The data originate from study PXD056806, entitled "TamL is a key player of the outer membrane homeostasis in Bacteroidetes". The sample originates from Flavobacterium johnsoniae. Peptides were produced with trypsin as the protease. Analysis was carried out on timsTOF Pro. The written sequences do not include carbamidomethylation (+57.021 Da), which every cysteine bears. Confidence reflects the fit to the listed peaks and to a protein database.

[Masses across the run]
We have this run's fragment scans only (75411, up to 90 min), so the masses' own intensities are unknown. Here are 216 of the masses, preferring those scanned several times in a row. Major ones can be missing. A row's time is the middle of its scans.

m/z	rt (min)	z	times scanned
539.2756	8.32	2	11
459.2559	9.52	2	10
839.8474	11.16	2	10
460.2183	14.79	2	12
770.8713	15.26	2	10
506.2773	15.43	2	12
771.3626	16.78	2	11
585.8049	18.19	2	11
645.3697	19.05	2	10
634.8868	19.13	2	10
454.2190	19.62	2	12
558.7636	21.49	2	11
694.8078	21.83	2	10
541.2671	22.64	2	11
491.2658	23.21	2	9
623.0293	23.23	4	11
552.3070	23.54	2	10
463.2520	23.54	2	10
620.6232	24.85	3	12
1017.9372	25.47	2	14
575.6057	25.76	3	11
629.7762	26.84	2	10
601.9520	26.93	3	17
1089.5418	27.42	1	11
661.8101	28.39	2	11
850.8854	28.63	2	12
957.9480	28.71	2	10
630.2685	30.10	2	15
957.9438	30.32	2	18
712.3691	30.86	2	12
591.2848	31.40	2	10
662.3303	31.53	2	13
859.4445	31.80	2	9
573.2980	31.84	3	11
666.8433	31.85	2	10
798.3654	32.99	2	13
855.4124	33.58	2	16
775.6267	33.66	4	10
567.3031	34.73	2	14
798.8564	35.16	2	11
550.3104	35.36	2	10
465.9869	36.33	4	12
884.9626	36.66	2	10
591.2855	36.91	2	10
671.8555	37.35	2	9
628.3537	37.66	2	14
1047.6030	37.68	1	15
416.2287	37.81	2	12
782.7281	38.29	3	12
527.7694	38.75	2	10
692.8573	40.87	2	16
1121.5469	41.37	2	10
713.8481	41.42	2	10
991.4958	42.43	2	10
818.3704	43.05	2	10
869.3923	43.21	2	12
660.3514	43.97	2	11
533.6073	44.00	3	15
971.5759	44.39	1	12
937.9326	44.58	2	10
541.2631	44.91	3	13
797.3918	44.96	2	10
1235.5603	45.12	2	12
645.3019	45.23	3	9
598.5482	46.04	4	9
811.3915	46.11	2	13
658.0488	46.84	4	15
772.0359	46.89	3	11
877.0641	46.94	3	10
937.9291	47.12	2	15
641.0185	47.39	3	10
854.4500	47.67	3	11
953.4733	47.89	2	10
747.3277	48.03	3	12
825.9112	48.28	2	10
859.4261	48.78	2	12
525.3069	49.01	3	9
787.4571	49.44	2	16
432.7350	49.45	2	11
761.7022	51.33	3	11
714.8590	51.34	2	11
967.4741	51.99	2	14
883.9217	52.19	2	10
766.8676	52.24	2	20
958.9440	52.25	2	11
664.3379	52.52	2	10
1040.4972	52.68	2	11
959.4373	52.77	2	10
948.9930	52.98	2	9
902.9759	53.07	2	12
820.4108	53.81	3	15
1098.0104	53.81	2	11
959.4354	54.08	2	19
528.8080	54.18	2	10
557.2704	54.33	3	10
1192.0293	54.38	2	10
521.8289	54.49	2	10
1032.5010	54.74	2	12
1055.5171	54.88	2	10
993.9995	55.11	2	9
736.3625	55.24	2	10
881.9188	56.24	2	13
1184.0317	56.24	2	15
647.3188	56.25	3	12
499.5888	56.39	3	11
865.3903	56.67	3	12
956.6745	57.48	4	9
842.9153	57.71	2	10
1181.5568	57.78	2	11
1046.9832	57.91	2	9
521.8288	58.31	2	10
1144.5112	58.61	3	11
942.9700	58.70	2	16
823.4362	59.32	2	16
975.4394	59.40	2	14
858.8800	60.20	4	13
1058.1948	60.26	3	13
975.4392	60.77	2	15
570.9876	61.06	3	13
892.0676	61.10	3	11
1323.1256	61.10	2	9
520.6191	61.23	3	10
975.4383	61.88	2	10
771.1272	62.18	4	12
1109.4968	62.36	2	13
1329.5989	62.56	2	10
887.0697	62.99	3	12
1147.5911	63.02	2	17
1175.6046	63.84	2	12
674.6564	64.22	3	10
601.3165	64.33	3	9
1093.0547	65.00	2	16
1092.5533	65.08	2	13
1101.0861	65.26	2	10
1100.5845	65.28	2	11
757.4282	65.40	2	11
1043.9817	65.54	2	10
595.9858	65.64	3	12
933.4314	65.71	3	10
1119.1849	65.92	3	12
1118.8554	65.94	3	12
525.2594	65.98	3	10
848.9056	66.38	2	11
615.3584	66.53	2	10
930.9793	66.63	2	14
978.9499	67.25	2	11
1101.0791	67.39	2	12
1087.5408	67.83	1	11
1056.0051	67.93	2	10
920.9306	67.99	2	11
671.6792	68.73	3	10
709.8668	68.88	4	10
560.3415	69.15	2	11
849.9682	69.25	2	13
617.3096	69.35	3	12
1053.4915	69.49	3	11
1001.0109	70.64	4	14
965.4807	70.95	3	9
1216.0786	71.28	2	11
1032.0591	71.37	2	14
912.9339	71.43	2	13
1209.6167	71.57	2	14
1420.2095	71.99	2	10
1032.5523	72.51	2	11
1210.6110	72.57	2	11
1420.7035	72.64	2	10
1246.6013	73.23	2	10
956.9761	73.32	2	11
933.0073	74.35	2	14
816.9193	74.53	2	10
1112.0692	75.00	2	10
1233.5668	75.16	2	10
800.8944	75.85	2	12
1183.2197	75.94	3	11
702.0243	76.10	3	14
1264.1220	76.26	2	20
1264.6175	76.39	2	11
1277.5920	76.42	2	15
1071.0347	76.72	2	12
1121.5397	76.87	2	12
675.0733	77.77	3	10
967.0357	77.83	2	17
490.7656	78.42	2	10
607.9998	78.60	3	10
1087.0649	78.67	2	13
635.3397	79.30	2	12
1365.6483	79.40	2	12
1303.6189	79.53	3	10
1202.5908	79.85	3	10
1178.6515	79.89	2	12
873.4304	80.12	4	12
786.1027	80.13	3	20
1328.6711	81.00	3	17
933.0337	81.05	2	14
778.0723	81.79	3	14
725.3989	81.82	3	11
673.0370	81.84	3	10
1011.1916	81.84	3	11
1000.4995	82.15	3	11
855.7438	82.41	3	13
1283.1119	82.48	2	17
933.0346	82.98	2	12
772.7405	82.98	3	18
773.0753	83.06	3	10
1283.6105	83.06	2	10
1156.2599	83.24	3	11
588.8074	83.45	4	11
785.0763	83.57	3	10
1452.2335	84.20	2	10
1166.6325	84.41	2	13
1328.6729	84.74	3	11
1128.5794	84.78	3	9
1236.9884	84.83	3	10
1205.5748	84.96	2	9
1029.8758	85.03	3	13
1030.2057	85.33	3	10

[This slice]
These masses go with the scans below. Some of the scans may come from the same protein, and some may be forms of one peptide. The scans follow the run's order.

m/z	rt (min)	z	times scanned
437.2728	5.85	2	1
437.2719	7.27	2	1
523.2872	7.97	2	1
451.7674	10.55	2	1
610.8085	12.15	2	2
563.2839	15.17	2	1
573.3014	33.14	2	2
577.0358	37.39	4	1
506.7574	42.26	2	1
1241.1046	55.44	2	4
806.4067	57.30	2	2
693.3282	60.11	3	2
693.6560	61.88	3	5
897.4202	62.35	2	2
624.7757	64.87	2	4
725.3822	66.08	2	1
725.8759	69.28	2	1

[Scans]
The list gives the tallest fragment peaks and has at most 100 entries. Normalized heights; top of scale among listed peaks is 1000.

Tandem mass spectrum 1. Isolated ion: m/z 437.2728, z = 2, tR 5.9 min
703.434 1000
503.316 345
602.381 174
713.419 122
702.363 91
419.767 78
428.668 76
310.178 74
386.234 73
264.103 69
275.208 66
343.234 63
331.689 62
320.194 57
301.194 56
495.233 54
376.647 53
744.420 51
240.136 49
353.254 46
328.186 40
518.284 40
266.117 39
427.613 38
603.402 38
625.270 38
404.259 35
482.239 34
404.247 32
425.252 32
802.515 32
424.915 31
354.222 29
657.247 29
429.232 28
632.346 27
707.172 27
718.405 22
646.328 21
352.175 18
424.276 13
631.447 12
Suggested sequence: AVTVVEKK (prob. 99%)
Protein: GspD-like type II secretion system secretin protein (Fjoh_0618, A5FMB4)
Assignments: y2 275.208, y3 404.247, y4 503.316, y5 602.381, y6 703.434, y7 802.515, y3-H2O 386.234, int(VVE-H2O) 310.178, int(VVE) 328.186, int(TVVE) 429.232

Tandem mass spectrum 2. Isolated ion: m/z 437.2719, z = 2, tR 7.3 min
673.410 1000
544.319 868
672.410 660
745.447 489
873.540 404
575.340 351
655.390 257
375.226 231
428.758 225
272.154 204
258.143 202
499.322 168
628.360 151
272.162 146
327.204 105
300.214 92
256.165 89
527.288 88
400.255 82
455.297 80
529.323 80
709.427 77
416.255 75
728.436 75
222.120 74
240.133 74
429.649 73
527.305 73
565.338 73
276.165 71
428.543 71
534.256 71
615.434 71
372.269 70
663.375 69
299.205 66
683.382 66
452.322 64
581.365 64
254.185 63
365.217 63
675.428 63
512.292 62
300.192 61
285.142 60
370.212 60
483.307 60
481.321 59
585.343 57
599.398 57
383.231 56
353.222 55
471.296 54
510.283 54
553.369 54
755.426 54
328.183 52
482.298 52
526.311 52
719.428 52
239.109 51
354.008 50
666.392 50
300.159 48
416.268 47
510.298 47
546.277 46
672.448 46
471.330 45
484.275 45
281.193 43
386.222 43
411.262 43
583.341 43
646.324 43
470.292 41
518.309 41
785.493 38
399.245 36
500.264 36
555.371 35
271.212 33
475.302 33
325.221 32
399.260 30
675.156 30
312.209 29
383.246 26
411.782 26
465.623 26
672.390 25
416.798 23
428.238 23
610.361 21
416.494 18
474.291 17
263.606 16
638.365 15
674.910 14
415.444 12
Suggested sequence: KAVTVVEK (prob. 85%)
Protein: GspD-like type II secretion system secretin protein (Fjoh_0618, A5FMB4)
Assignments: y3 375.226, y4 474.291, y5 575.340, y7 745.447, b3 299.205, b4 400.255, b5 499.322, y2-H2O 258.143, b3-H2O 281.193, b4-NH3 383.231, b5-H2O 481.321, b5-NH3 482.298, b6-NH3 581.365, b7-H2O 709.427, a3 271.212, a5 471.330, prec-NH3++ 428.758, prec 873.540, int(AVT) 272.162, int(VTV) 300.192, int(VTVV) 399.260

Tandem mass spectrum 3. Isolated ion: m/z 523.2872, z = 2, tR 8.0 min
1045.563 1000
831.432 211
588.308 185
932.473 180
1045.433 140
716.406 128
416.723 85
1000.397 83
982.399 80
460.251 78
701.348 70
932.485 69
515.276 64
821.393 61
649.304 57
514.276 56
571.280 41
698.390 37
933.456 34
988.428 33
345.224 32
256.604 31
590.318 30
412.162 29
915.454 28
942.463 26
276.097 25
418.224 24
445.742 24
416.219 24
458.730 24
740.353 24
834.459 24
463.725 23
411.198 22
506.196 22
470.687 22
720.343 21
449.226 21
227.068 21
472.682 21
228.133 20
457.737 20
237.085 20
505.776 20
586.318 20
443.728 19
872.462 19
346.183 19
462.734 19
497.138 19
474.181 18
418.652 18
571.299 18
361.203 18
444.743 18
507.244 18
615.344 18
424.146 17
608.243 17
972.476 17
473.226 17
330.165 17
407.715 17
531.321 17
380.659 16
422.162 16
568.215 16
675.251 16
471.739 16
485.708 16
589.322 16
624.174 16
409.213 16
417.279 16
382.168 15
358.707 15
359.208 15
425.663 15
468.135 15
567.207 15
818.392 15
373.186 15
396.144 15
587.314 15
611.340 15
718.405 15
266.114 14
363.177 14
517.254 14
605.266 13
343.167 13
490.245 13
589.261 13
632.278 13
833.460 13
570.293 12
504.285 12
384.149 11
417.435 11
Suggested sequence: ITDKQDGIR (prob. 99%)
Protein: Periplasmic chaperone PpiD (SAMN05444388_101527, A0A1M6QR55)
Assignments: y3 345.224, y4 460.251, y5 588.308, y6 716.406, y6++ 358.707, y7 831.432, y7++ 416.219, y8 932.485, b3 330.165, b5 586.318, b6 701.348, y5-NH3 571.280, y6-H2O 698.390, y8-NH3 915.454, y8-H2O++ 457.737, b7-H2O 740.353, prec-H2O++ 514.276, prec 1045.563

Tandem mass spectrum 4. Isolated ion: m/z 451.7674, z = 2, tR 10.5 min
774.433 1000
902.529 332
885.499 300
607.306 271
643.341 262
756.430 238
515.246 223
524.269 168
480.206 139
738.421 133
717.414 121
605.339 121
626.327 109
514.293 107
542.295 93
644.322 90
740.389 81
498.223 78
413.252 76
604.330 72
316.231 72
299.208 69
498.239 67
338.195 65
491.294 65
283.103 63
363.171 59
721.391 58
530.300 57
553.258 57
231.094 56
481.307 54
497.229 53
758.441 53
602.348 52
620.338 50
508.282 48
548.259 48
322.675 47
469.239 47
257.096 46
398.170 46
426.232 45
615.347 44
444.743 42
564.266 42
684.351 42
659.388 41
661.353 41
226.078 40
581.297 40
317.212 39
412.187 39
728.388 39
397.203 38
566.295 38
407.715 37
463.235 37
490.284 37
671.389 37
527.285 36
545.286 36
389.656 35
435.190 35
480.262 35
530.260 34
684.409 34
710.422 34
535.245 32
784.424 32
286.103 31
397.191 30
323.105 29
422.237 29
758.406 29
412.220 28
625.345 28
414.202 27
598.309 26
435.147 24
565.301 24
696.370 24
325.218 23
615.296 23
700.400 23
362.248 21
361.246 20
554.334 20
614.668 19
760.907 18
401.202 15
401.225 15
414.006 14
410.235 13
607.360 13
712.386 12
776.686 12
Suggested sequence: KGLNETIK (prob. 99%)
Protein: GspD-like type II secretion system secretin protein (Fjoh_0618, A5FMB4)
Assignments: y3 361.246, y4 490.284, y5 604.330, y6 717.414, y7 774.433, b3 299.208, b4 413.252, b5 542.295, b6 643.341, b7 756.430, y6-NH3 700.400, b7-H2O 738.421, a6 615.347, prec 902.529

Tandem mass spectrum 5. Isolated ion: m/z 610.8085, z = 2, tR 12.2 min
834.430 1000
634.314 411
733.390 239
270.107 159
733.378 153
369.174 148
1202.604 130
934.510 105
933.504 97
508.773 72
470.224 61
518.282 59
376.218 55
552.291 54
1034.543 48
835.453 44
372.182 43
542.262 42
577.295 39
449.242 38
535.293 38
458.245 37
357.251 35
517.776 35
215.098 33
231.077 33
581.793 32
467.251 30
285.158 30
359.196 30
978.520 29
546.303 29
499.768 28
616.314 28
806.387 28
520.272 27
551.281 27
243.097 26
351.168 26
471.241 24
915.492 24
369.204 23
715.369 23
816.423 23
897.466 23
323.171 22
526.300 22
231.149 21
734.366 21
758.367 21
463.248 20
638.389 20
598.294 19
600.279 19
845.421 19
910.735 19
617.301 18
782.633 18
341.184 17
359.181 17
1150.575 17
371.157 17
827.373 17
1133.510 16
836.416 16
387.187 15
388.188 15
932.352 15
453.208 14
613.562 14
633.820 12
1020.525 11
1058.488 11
Suggested sequence: DATVTVNGSTQK (prob. 99%)
Protein: GspD-like type II secretion system secretin protein (Fjoh_0618, A5FMB4)
Assignments: y3 376.218, y4 463.248, y5 520.272, y6 634.314, y7 733.390, y8 834.430, y9 933.504, y9++ 467.251, y10 1034.543, y10++ 517.776, b4 387.187, b8 758.367, y3-NH3 359.196, y7-H2O 715.369, y8-H2O 816.423, y9-H2O 915.492, y9-H2O++ 458.245, y10-H2O++ 508.773, b3-H2O 270.107, b4-H2O 369.174, b5-H2O 470.224, y9 iso1 934.510

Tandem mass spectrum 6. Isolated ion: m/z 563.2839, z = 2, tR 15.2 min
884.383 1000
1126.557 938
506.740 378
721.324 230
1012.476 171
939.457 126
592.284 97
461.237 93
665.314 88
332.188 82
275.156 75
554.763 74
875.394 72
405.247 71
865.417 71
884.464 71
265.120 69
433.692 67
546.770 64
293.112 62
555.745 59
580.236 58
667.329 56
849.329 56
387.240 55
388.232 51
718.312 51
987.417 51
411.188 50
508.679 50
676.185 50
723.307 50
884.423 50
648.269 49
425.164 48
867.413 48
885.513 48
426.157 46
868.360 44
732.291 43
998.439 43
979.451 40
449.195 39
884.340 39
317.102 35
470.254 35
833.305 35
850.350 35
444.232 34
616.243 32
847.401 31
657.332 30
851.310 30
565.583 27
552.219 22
Suggested sequence: LKYEMEANK (prob. 99%)
Protein: Periplasmic chaperone PpiD (SAMN05444388_101527, A0A1M6QR55)
Assignments: y3 332.188, y4 461.237, y5 592.284, y6 721.324, y7 884.383, y8 1012.476, y8++ 506.740, b3 405.247, b7 865.417, b8 979.451, y7-H2O++ 433.692, b3-H2O 387.240, b7-H2O 847.401, prec-NH3++ 554.763, int(YE-CO) 265.120, int(YE) 293.112

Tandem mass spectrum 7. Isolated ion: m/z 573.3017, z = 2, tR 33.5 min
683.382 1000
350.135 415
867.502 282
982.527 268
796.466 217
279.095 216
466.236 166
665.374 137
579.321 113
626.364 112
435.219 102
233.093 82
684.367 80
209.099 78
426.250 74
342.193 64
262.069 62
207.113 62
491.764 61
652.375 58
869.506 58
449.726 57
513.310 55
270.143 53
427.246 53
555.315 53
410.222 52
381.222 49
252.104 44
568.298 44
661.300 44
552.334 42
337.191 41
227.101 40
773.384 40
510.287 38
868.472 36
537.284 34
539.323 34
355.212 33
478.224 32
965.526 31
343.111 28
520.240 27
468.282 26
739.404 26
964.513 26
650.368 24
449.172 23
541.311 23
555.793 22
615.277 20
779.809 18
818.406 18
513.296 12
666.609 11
Suggested sequence: YDALGSIAHAK (prob. 99%)
Protein: Argininosuccinate lyase (argH, A0A1J7BQQ0)
Assignments: y3 355.212, y4 426.250, y5 539.323, y6 626.364, y7 683.382, y7++ 342.193, y8 796.466, y9 867.502, y10 982.527, y10++ 491.764, b2 279.095, b3 350.135, b5 520.240, y7-H2O 665.374, y10-H2O 964.513, b8-H2O 773.384

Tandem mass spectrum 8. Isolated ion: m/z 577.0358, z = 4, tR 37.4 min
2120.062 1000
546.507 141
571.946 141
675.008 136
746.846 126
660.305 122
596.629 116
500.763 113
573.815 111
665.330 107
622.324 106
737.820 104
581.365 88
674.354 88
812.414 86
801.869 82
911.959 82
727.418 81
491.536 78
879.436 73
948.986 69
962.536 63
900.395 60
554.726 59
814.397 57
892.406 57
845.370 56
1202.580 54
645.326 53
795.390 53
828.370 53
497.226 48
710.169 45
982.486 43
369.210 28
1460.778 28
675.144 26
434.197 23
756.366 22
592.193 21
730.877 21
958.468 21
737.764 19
Suggested sequence: ANPEAAQYISDKEKDAELNAK (prob. 90%)
Protein: Periplasmic chaperone PpiD (SAMN05444388_101527, A0A1M6QR55)
Assignments: y12++ 674.354, y13 1460.778, y13++ 730.877, y14++ 812.414, y16++ 911.959, y18+++ 675.008, y19 2120.062, b8 845.370, b9 958.468, y9-NH3++ 500.763, y11-NH3++ 622.324, y12-H2O++ 665.330, b8-NH3 828.370, int(PEAAQY) 660.305

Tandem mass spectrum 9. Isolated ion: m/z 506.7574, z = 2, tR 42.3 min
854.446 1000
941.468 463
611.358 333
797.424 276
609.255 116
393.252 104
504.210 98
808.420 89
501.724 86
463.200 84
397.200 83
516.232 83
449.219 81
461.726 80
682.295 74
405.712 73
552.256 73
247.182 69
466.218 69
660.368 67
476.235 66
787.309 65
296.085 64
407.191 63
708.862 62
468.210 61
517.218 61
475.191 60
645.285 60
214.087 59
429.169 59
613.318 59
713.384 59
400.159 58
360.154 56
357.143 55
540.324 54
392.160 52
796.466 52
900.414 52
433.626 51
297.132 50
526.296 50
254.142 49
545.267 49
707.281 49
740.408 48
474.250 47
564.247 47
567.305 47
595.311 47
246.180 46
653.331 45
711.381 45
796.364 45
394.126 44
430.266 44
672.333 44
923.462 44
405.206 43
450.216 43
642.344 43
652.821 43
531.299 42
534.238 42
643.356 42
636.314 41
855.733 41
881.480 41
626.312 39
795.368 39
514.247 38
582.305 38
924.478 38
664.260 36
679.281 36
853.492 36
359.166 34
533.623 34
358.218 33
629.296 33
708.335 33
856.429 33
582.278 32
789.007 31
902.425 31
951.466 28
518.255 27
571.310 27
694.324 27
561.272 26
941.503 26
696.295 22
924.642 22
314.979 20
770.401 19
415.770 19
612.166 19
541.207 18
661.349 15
Suggested sequence: ASGGEAFFVK (prob. 99%)
Protein: Short-chain dehydrogenase/reductase SDR (Fjoh_0075, A5FNW1)
Assignments: y2 246.180, y3 393.252, y4 540.324, y5 611.358, y6 740.408, y7 797.424, y8 854.446, y9 941.468, y9-H2O 923.462

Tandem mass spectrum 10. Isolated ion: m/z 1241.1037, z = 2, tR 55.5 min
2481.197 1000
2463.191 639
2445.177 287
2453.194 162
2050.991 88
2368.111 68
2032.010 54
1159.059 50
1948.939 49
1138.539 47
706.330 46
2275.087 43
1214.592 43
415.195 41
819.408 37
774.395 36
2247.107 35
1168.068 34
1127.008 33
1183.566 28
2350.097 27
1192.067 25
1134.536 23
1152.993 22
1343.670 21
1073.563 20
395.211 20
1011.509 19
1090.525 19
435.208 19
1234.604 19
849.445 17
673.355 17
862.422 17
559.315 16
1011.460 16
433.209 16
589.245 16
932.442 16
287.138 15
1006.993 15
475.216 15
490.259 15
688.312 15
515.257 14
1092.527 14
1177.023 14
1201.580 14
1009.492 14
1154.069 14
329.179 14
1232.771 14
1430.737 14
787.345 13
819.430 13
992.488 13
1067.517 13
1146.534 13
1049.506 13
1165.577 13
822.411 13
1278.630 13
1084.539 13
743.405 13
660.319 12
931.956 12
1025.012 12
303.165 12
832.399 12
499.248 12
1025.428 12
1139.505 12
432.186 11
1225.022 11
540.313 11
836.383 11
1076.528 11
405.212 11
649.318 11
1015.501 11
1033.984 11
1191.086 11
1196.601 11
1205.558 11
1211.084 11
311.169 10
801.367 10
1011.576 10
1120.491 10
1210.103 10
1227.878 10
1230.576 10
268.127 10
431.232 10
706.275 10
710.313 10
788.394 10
Suggested sequence: no reliable match

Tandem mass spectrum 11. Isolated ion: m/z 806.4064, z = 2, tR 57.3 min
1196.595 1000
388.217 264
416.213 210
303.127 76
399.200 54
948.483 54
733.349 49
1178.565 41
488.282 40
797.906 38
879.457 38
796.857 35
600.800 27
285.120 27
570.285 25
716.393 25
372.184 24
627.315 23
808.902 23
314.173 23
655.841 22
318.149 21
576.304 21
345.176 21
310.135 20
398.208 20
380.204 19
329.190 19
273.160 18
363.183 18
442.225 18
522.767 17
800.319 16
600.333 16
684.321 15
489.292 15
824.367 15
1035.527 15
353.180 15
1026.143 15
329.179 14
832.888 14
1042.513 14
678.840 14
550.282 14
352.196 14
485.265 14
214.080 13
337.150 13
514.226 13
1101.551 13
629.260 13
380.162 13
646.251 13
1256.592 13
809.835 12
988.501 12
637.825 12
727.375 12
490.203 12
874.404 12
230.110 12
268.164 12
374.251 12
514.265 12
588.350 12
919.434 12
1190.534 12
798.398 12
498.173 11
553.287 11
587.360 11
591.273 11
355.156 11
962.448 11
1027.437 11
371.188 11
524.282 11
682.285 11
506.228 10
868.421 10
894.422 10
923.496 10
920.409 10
Suggested sequence: ASSGLPGYYEVNLNK (prob. 99%)
Protein: GspD-like type II secretion system secretin protein (Fjoh_0618, A5FMB4)
Assignments: y4 488.282, y5 587.360, y6 716.393, y7 879.457, y8 1042.513, y9++ 550.282, y10 1196.595, y13++ 727.375, b4 303.127, b5 416.213, b7 570.285, b8 733.349, y10-H2O 1178.565, b4-H2O 285.120, b5-H2O 398.208, a5 388.217, prec-NH3++ 797.906, int(GLP) 268.164, int(SSGL) 345.176, int(YEVN) 506.228

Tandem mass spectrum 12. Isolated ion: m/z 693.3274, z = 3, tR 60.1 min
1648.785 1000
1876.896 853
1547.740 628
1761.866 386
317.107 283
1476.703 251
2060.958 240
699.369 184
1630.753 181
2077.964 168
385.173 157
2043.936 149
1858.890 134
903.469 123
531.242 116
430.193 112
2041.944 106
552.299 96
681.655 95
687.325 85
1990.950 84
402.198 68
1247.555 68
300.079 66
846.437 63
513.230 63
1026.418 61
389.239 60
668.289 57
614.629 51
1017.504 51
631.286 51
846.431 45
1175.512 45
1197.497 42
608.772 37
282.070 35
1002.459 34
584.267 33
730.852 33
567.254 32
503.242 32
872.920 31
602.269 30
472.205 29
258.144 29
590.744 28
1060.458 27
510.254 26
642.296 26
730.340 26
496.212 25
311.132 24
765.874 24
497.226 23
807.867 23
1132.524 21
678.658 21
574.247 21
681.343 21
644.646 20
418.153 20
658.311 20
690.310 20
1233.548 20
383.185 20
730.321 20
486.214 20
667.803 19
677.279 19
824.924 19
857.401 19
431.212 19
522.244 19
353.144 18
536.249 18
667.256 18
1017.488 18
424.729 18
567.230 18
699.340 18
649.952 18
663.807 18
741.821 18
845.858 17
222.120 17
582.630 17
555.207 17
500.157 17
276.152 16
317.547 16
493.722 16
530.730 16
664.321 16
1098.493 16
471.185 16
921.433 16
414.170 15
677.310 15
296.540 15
Suggested sequence: SNDLTATKDDNGFFYIEK (prob. 99%)
Protein: GspD-like type II secretion system secretin protein (Fjoh_0618, A5FMB4)
Assignments: y2 276.152, y3 389.239, y4 552.299, y5 699.369, y6 846.437, y7 903.469, y8 1017.504, y9 1132.524, y10 1247.555, y12 1476.703, y13 1547.740, y14 1648.785, y15 1761.866, y16 1876.896, y17 1990.950, y17+++ 664.321, b3 317.107, b4 430.193, b5 531.242, b6 602.269, b11 1175.512, b13++ 690.310, y2-H2O 258.144, y12-NH3++ 730.340, y14-H2O 1630.753, y15-NH3++ 872.920, y16-H2O 1858.890, b3-NH3 300.079, b5-H2O 513.230, b6-H2O 584.267, b10-H2O++ 522.244, a4 402.198, a5 503.242, prec-H2O+++ 687.325, prec 2077.964

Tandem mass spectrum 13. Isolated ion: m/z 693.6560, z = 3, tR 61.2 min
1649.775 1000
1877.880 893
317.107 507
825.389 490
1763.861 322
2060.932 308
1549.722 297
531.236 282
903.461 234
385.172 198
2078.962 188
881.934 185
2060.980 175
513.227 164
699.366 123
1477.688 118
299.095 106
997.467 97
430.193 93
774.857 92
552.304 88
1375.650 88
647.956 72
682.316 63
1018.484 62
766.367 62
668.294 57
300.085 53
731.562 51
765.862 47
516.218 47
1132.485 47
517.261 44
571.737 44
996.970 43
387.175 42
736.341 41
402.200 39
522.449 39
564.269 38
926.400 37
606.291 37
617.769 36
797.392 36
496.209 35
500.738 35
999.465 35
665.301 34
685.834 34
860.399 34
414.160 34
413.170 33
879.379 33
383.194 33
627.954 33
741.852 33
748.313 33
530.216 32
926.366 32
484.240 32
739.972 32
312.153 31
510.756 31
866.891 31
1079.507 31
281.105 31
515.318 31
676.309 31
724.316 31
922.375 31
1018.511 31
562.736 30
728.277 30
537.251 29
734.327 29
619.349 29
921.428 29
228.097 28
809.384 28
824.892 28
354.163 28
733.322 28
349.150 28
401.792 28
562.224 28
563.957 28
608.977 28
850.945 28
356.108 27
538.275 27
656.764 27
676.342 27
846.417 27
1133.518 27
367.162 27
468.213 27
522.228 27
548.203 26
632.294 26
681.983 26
Compared with scan 12, the neutral mass is about 0.99 Da heavier. The peaks in common include scan 12's b3, b4, b5, y4, y5 and y7. Shifted by that mass: scan 12's y8 to 1018.484, y9 to 1133.518, y12 to 1477.688, y14 to 1649.775, y16 to 1877.880.
Suggested sequence: SNDLTATKDDN[+0.9840]GFFYIEK (prob. 99%)
Protein: GspD-like type II secretion system secretin protein (Fjoh_0618, A5FMB4)
Assignments: y4 552.304, y5 699.366, y7 903.461, y8 1018.484, y9 1133.518, y12 1477.688, y13++ 774.857, y14 1649.775, y14++ 825.389, y15++ 881.934, y16 1877.880, b3 317.107, b4 430.193, b5 531.236, y8-H2O++ 500.738, y13-H2O++ 765.862, b3-H2O 299.095, b3-NH3 300.085, b4-NH3 413.170, b5-H2O 513.227, b10-H2O++ 522.228, a4 402.200, prec 2078.962, y13-H2O++ iso1 766.367

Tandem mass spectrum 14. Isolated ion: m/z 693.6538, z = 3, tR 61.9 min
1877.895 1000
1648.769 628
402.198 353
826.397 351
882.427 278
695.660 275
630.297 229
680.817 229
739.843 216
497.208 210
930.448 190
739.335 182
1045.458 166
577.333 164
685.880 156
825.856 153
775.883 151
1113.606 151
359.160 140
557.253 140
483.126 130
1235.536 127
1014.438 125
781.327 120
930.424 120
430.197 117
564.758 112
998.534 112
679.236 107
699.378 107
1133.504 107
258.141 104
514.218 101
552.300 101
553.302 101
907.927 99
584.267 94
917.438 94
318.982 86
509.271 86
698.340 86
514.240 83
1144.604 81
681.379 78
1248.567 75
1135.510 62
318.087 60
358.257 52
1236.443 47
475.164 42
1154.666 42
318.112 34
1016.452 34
The same precursor as scan 13. The peaks in common include that scan's b4, y4, y5, y9 and y16.
Suggested sequence: SNDLTATKDDN[+0.9840]GFFYIEK (prob. 65%)
Protein: GspD-like type II secretion system secretin protein (Fjoh_0618, A5FMB4), if the peptide is right
Assignments: y4 552.300, y5 699.378, y9 1133.504, y12++ 739.335, y16 1877.895, b4 430.197, y2-H2O 258.141, y16-H2O++ 930.448, b5-NH3 514.218, b6-H2O 584.267, a4 402.198, int(KDD) 359.160, y12++ iso1 739.843

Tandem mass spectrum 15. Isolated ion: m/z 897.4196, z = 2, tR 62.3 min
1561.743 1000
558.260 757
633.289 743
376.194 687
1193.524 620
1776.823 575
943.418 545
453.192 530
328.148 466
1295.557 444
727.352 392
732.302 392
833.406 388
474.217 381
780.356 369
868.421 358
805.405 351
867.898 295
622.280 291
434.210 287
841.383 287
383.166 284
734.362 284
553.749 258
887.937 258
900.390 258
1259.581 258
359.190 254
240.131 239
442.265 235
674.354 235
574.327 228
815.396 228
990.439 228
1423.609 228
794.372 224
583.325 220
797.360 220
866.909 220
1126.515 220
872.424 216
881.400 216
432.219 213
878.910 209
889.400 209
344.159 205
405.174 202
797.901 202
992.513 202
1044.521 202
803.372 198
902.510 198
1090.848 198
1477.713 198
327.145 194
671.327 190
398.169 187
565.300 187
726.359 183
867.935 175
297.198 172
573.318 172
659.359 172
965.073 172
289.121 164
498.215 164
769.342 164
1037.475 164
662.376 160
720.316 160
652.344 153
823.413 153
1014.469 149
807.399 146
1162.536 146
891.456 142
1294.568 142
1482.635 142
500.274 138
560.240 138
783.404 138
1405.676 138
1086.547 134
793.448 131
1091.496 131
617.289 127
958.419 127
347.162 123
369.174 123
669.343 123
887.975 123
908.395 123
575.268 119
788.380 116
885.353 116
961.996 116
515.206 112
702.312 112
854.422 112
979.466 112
Suggested sequence: LSIGETSYYFEQSNR (prob. 99%)
Protein: GspD-like type II secretion system secretin protein (Fjoh_0618, A5FMB4)
Assignments: y3 376.194, y5 633.289, y6 780.356, y7 943.418, y8++ 553.749, y9 1193.524, y10 1294.568, y11 1423.609, y13++ 797.360, b5 500.274, b9 1014.469, y12-NH3++ 732.302, b8-H2O 833.406, int(FEQ) 405.174

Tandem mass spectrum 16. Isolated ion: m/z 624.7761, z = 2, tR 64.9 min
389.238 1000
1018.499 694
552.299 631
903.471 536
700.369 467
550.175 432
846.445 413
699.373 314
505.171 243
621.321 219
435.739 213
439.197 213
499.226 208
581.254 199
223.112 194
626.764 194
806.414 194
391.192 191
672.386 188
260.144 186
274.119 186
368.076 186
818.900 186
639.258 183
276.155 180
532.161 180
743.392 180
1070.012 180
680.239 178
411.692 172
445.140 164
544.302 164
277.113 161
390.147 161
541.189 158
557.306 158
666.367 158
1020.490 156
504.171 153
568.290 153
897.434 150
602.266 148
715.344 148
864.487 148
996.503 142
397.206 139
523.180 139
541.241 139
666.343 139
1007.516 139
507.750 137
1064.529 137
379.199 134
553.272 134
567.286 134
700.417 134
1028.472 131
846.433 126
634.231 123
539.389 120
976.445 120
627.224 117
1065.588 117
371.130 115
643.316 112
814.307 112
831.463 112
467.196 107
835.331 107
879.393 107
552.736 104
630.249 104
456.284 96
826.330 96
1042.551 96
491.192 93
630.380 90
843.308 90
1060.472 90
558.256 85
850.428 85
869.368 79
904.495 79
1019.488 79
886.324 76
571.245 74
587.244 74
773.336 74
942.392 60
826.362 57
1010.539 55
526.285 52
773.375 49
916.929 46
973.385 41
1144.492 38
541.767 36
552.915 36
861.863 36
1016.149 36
Compared with scan 13, the neutral mass is about 830.41 Da lighter. Recurring here: scan 13's y4, y5, y7 and y8.
Suggested sequence: DDN[+0.9840]GFFYIEK (prob. 99%)
Protein: GspD-like type II secretion system secretin protein (Fjoh_0618, A5FMB4)
Assignments: y2 276.155, y3 389.238, y4 552.299, y5 699.373, y6 846.445, y7 903.471, y8 1018.499, b5 550.175, b8 973.385, y9-H2O++ 558.256, b5-H2O 532.161

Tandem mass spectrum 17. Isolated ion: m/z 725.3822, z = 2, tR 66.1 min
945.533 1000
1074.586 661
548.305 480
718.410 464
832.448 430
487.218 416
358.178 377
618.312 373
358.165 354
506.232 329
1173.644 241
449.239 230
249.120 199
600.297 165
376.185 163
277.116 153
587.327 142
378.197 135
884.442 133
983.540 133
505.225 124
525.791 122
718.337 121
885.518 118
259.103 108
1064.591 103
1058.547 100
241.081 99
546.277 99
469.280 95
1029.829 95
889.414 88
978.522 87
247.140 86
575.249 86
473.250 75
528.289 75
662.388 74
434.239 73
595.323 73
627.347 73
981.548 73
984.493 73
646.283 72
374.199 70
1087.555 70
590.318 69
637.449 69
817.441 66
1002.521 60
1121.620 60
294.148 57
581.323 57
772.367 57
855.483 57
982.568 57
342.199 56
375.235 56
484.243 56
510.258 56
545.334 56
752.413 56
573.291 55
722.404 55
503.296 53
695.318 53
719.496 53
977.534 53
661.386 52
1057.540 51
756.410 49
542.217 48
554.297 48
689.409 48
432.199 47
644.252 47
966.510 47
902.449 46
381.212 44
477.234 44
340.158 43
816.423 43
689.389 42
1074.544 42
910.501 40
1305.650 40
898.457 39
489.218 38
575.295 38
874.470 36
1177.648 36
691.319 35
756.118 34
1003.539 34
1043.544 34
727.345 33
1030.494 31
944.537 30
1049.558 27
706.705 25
Suggested sequence: EFVELNGLVASGSK (prob. 99%)
Protein: GspD-like type II secretion system secretin protein (Fjoh_0618, A5FMB4)
Assignments: y4 378.197, y5 449.239, y6 548.305, y7 661.386, y8 718.410, y9 832.448, y10 945.533, y11 1074.586, y12 1173.644, y12++ 587.327, b2 277.116, b3 376.185, b4 505.225, b5 618.312, b8 902.449, y11-NH3 1057.540, b2-H2O 259.103, b3-H2O 358.178, b4-H2O 487.218, b5-H2O 600.297, b8-H2O 884.442, b9-NH3 984.493, a2 249.120, a4 477.234, a5 590.318, a8 874.470, int(VEL) 342.199

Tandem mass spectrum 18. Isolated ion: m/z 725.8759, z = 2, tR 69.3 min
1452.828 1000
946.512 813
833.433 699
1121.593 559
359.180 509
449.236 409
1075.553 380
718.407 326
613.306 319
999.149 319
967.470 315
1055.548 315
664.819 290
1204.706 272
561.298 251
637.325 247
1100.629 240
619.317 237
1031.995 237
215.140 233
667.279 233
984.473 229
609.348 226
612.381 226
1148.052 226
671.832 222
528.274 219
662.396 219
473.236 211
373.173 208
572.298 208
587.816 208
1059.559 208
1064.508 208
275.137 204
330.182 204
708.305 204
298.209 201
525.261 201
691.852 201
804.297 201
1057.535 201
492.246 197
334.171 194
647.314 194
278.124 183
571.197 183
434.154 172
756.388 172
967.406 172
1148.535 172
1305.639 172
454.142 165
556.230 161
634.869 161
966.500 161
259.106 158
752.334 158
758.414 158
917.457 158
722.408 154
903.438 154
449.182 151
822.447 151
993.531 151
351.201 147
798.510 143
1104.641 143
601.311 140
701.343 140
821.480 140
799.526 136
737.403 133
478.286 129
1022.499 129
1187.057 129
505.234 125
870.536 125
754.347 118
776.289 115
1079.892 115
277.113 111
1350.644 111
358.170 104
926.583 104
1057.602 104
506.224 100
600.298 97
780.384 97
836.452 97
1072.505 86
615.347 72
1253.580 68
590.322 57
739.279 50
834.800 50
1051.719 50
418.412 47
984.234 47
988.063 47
Relative to scan 17, the neutral mass is about 0.99 Da heavier. Recurring here: that scan's b2, b4, y5 and y8. Shifted by that mass, divided by the ion's charge: scan 17's b8 to 903.438, y9 to 833.433, y10 to 946.512, y11 to 1075.553, y12++ to 587.816.
Suggested sequence: EFVELN[+0.9840]GLVASGSK (prob. 99%)
Protein: GspD-like type II secretion system secretin protein (Fjoh_0618, A5FMB4)
Assignments: y5 449.236, y8 718.407, y9 833.433, y10 946.512, y11 1075.553, y12++ 587.816, b2 277.113, b4 505.234, b8 903.438, y8-NH3++ 351.201, y11-H2O 1057.535, b2-H2O 259.106, b3-H2O 358.170, b5-H2O 600.298, b10-H2O 1055.548

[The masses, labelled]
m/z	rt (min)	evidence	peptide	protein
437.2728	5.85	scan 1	AVTVVEKK	GspD-like type II secretion system secretin protein (A5FMB4)
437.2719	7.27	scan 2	KAVTVVEK	GspD-like type II secretion system secretin protein (A5FMB4)
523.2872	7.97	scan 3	ITDKQDGIR	Periplasmic chaperone PpiD (A0A1M6QR55)
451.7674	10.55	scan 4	KGLNETIK	GspD-like type II secretion system secretin protein (A5FMB4)
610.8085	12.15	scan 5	DATVTVNGSTQK	GspD-like type II secretion system secretin protein (A5FMB4)
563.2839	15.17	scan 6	LKYEMEANK	Periplasmic chaperone PpiD (A0A1M6QR55)
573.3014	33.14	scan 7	YDALGSIAHAK	argH
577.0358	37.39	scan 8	ANPEAAQYISDKEKDAELNAK	Periplasmic chaperone PpiD (A0A1M6QR55)
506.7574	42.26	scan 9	ASGGEAFFVK	Short-chain dehydrogenase/reductase SDR (A5FNW1)
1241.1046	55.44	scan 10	unknown	-
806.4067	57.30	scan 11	ASSGLPGYYEVNLNK	GspD-like type II secretion system secretin protein (A5FMB4)
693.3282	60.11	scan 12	SNDLTATKDDNGFFYIEK	GspD-like type II secretion system secretin protein (A5FMB4)
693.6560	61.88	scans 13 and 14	SNDLTATKDDN[+0.9840]GFFYIEK	GspD-like type II secretion system secretin protein (A5FMB4)
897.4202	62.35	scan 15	LSIGETSYYFEQSNR	GspD-like type II secretion system secretin protein (A5FMB4)
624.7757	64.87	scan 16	DDN[+0.9840]GFFYIEK	GspD-like type II secretion system secretin protein (A5FMB4)
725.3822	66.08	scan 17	EFVELNGLVASGSK	GspD-like type II secretion system secretin protein (A5FMB4)
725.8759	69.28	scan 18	EFVELN[+0.9840]GLVASGSK	GspD-like type II secretion system secretin protein (A5FMB4)

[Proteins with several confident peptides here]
- Scans 1, 2, 4, 5, 11, 12, 13, 15, 16, 17 and 18: 9 peptides of GspD-like type II secretion system secretin protein (Fjoh_0618, A5FMB4). These scans cover residues 39-46, 116-124, 194-211, 214-225, 231-245, 357-370 and 491-505 of its 634 residues. Scan 14 may belong here too.
- Scans 3, 6 and 8: 3 peptides of Periplasmic chaperone PpiD (SAMN05444388_101527, A0A1M6QR55). These scans cover residues 139-159, 180-188 and 445-453 of its 699 residues.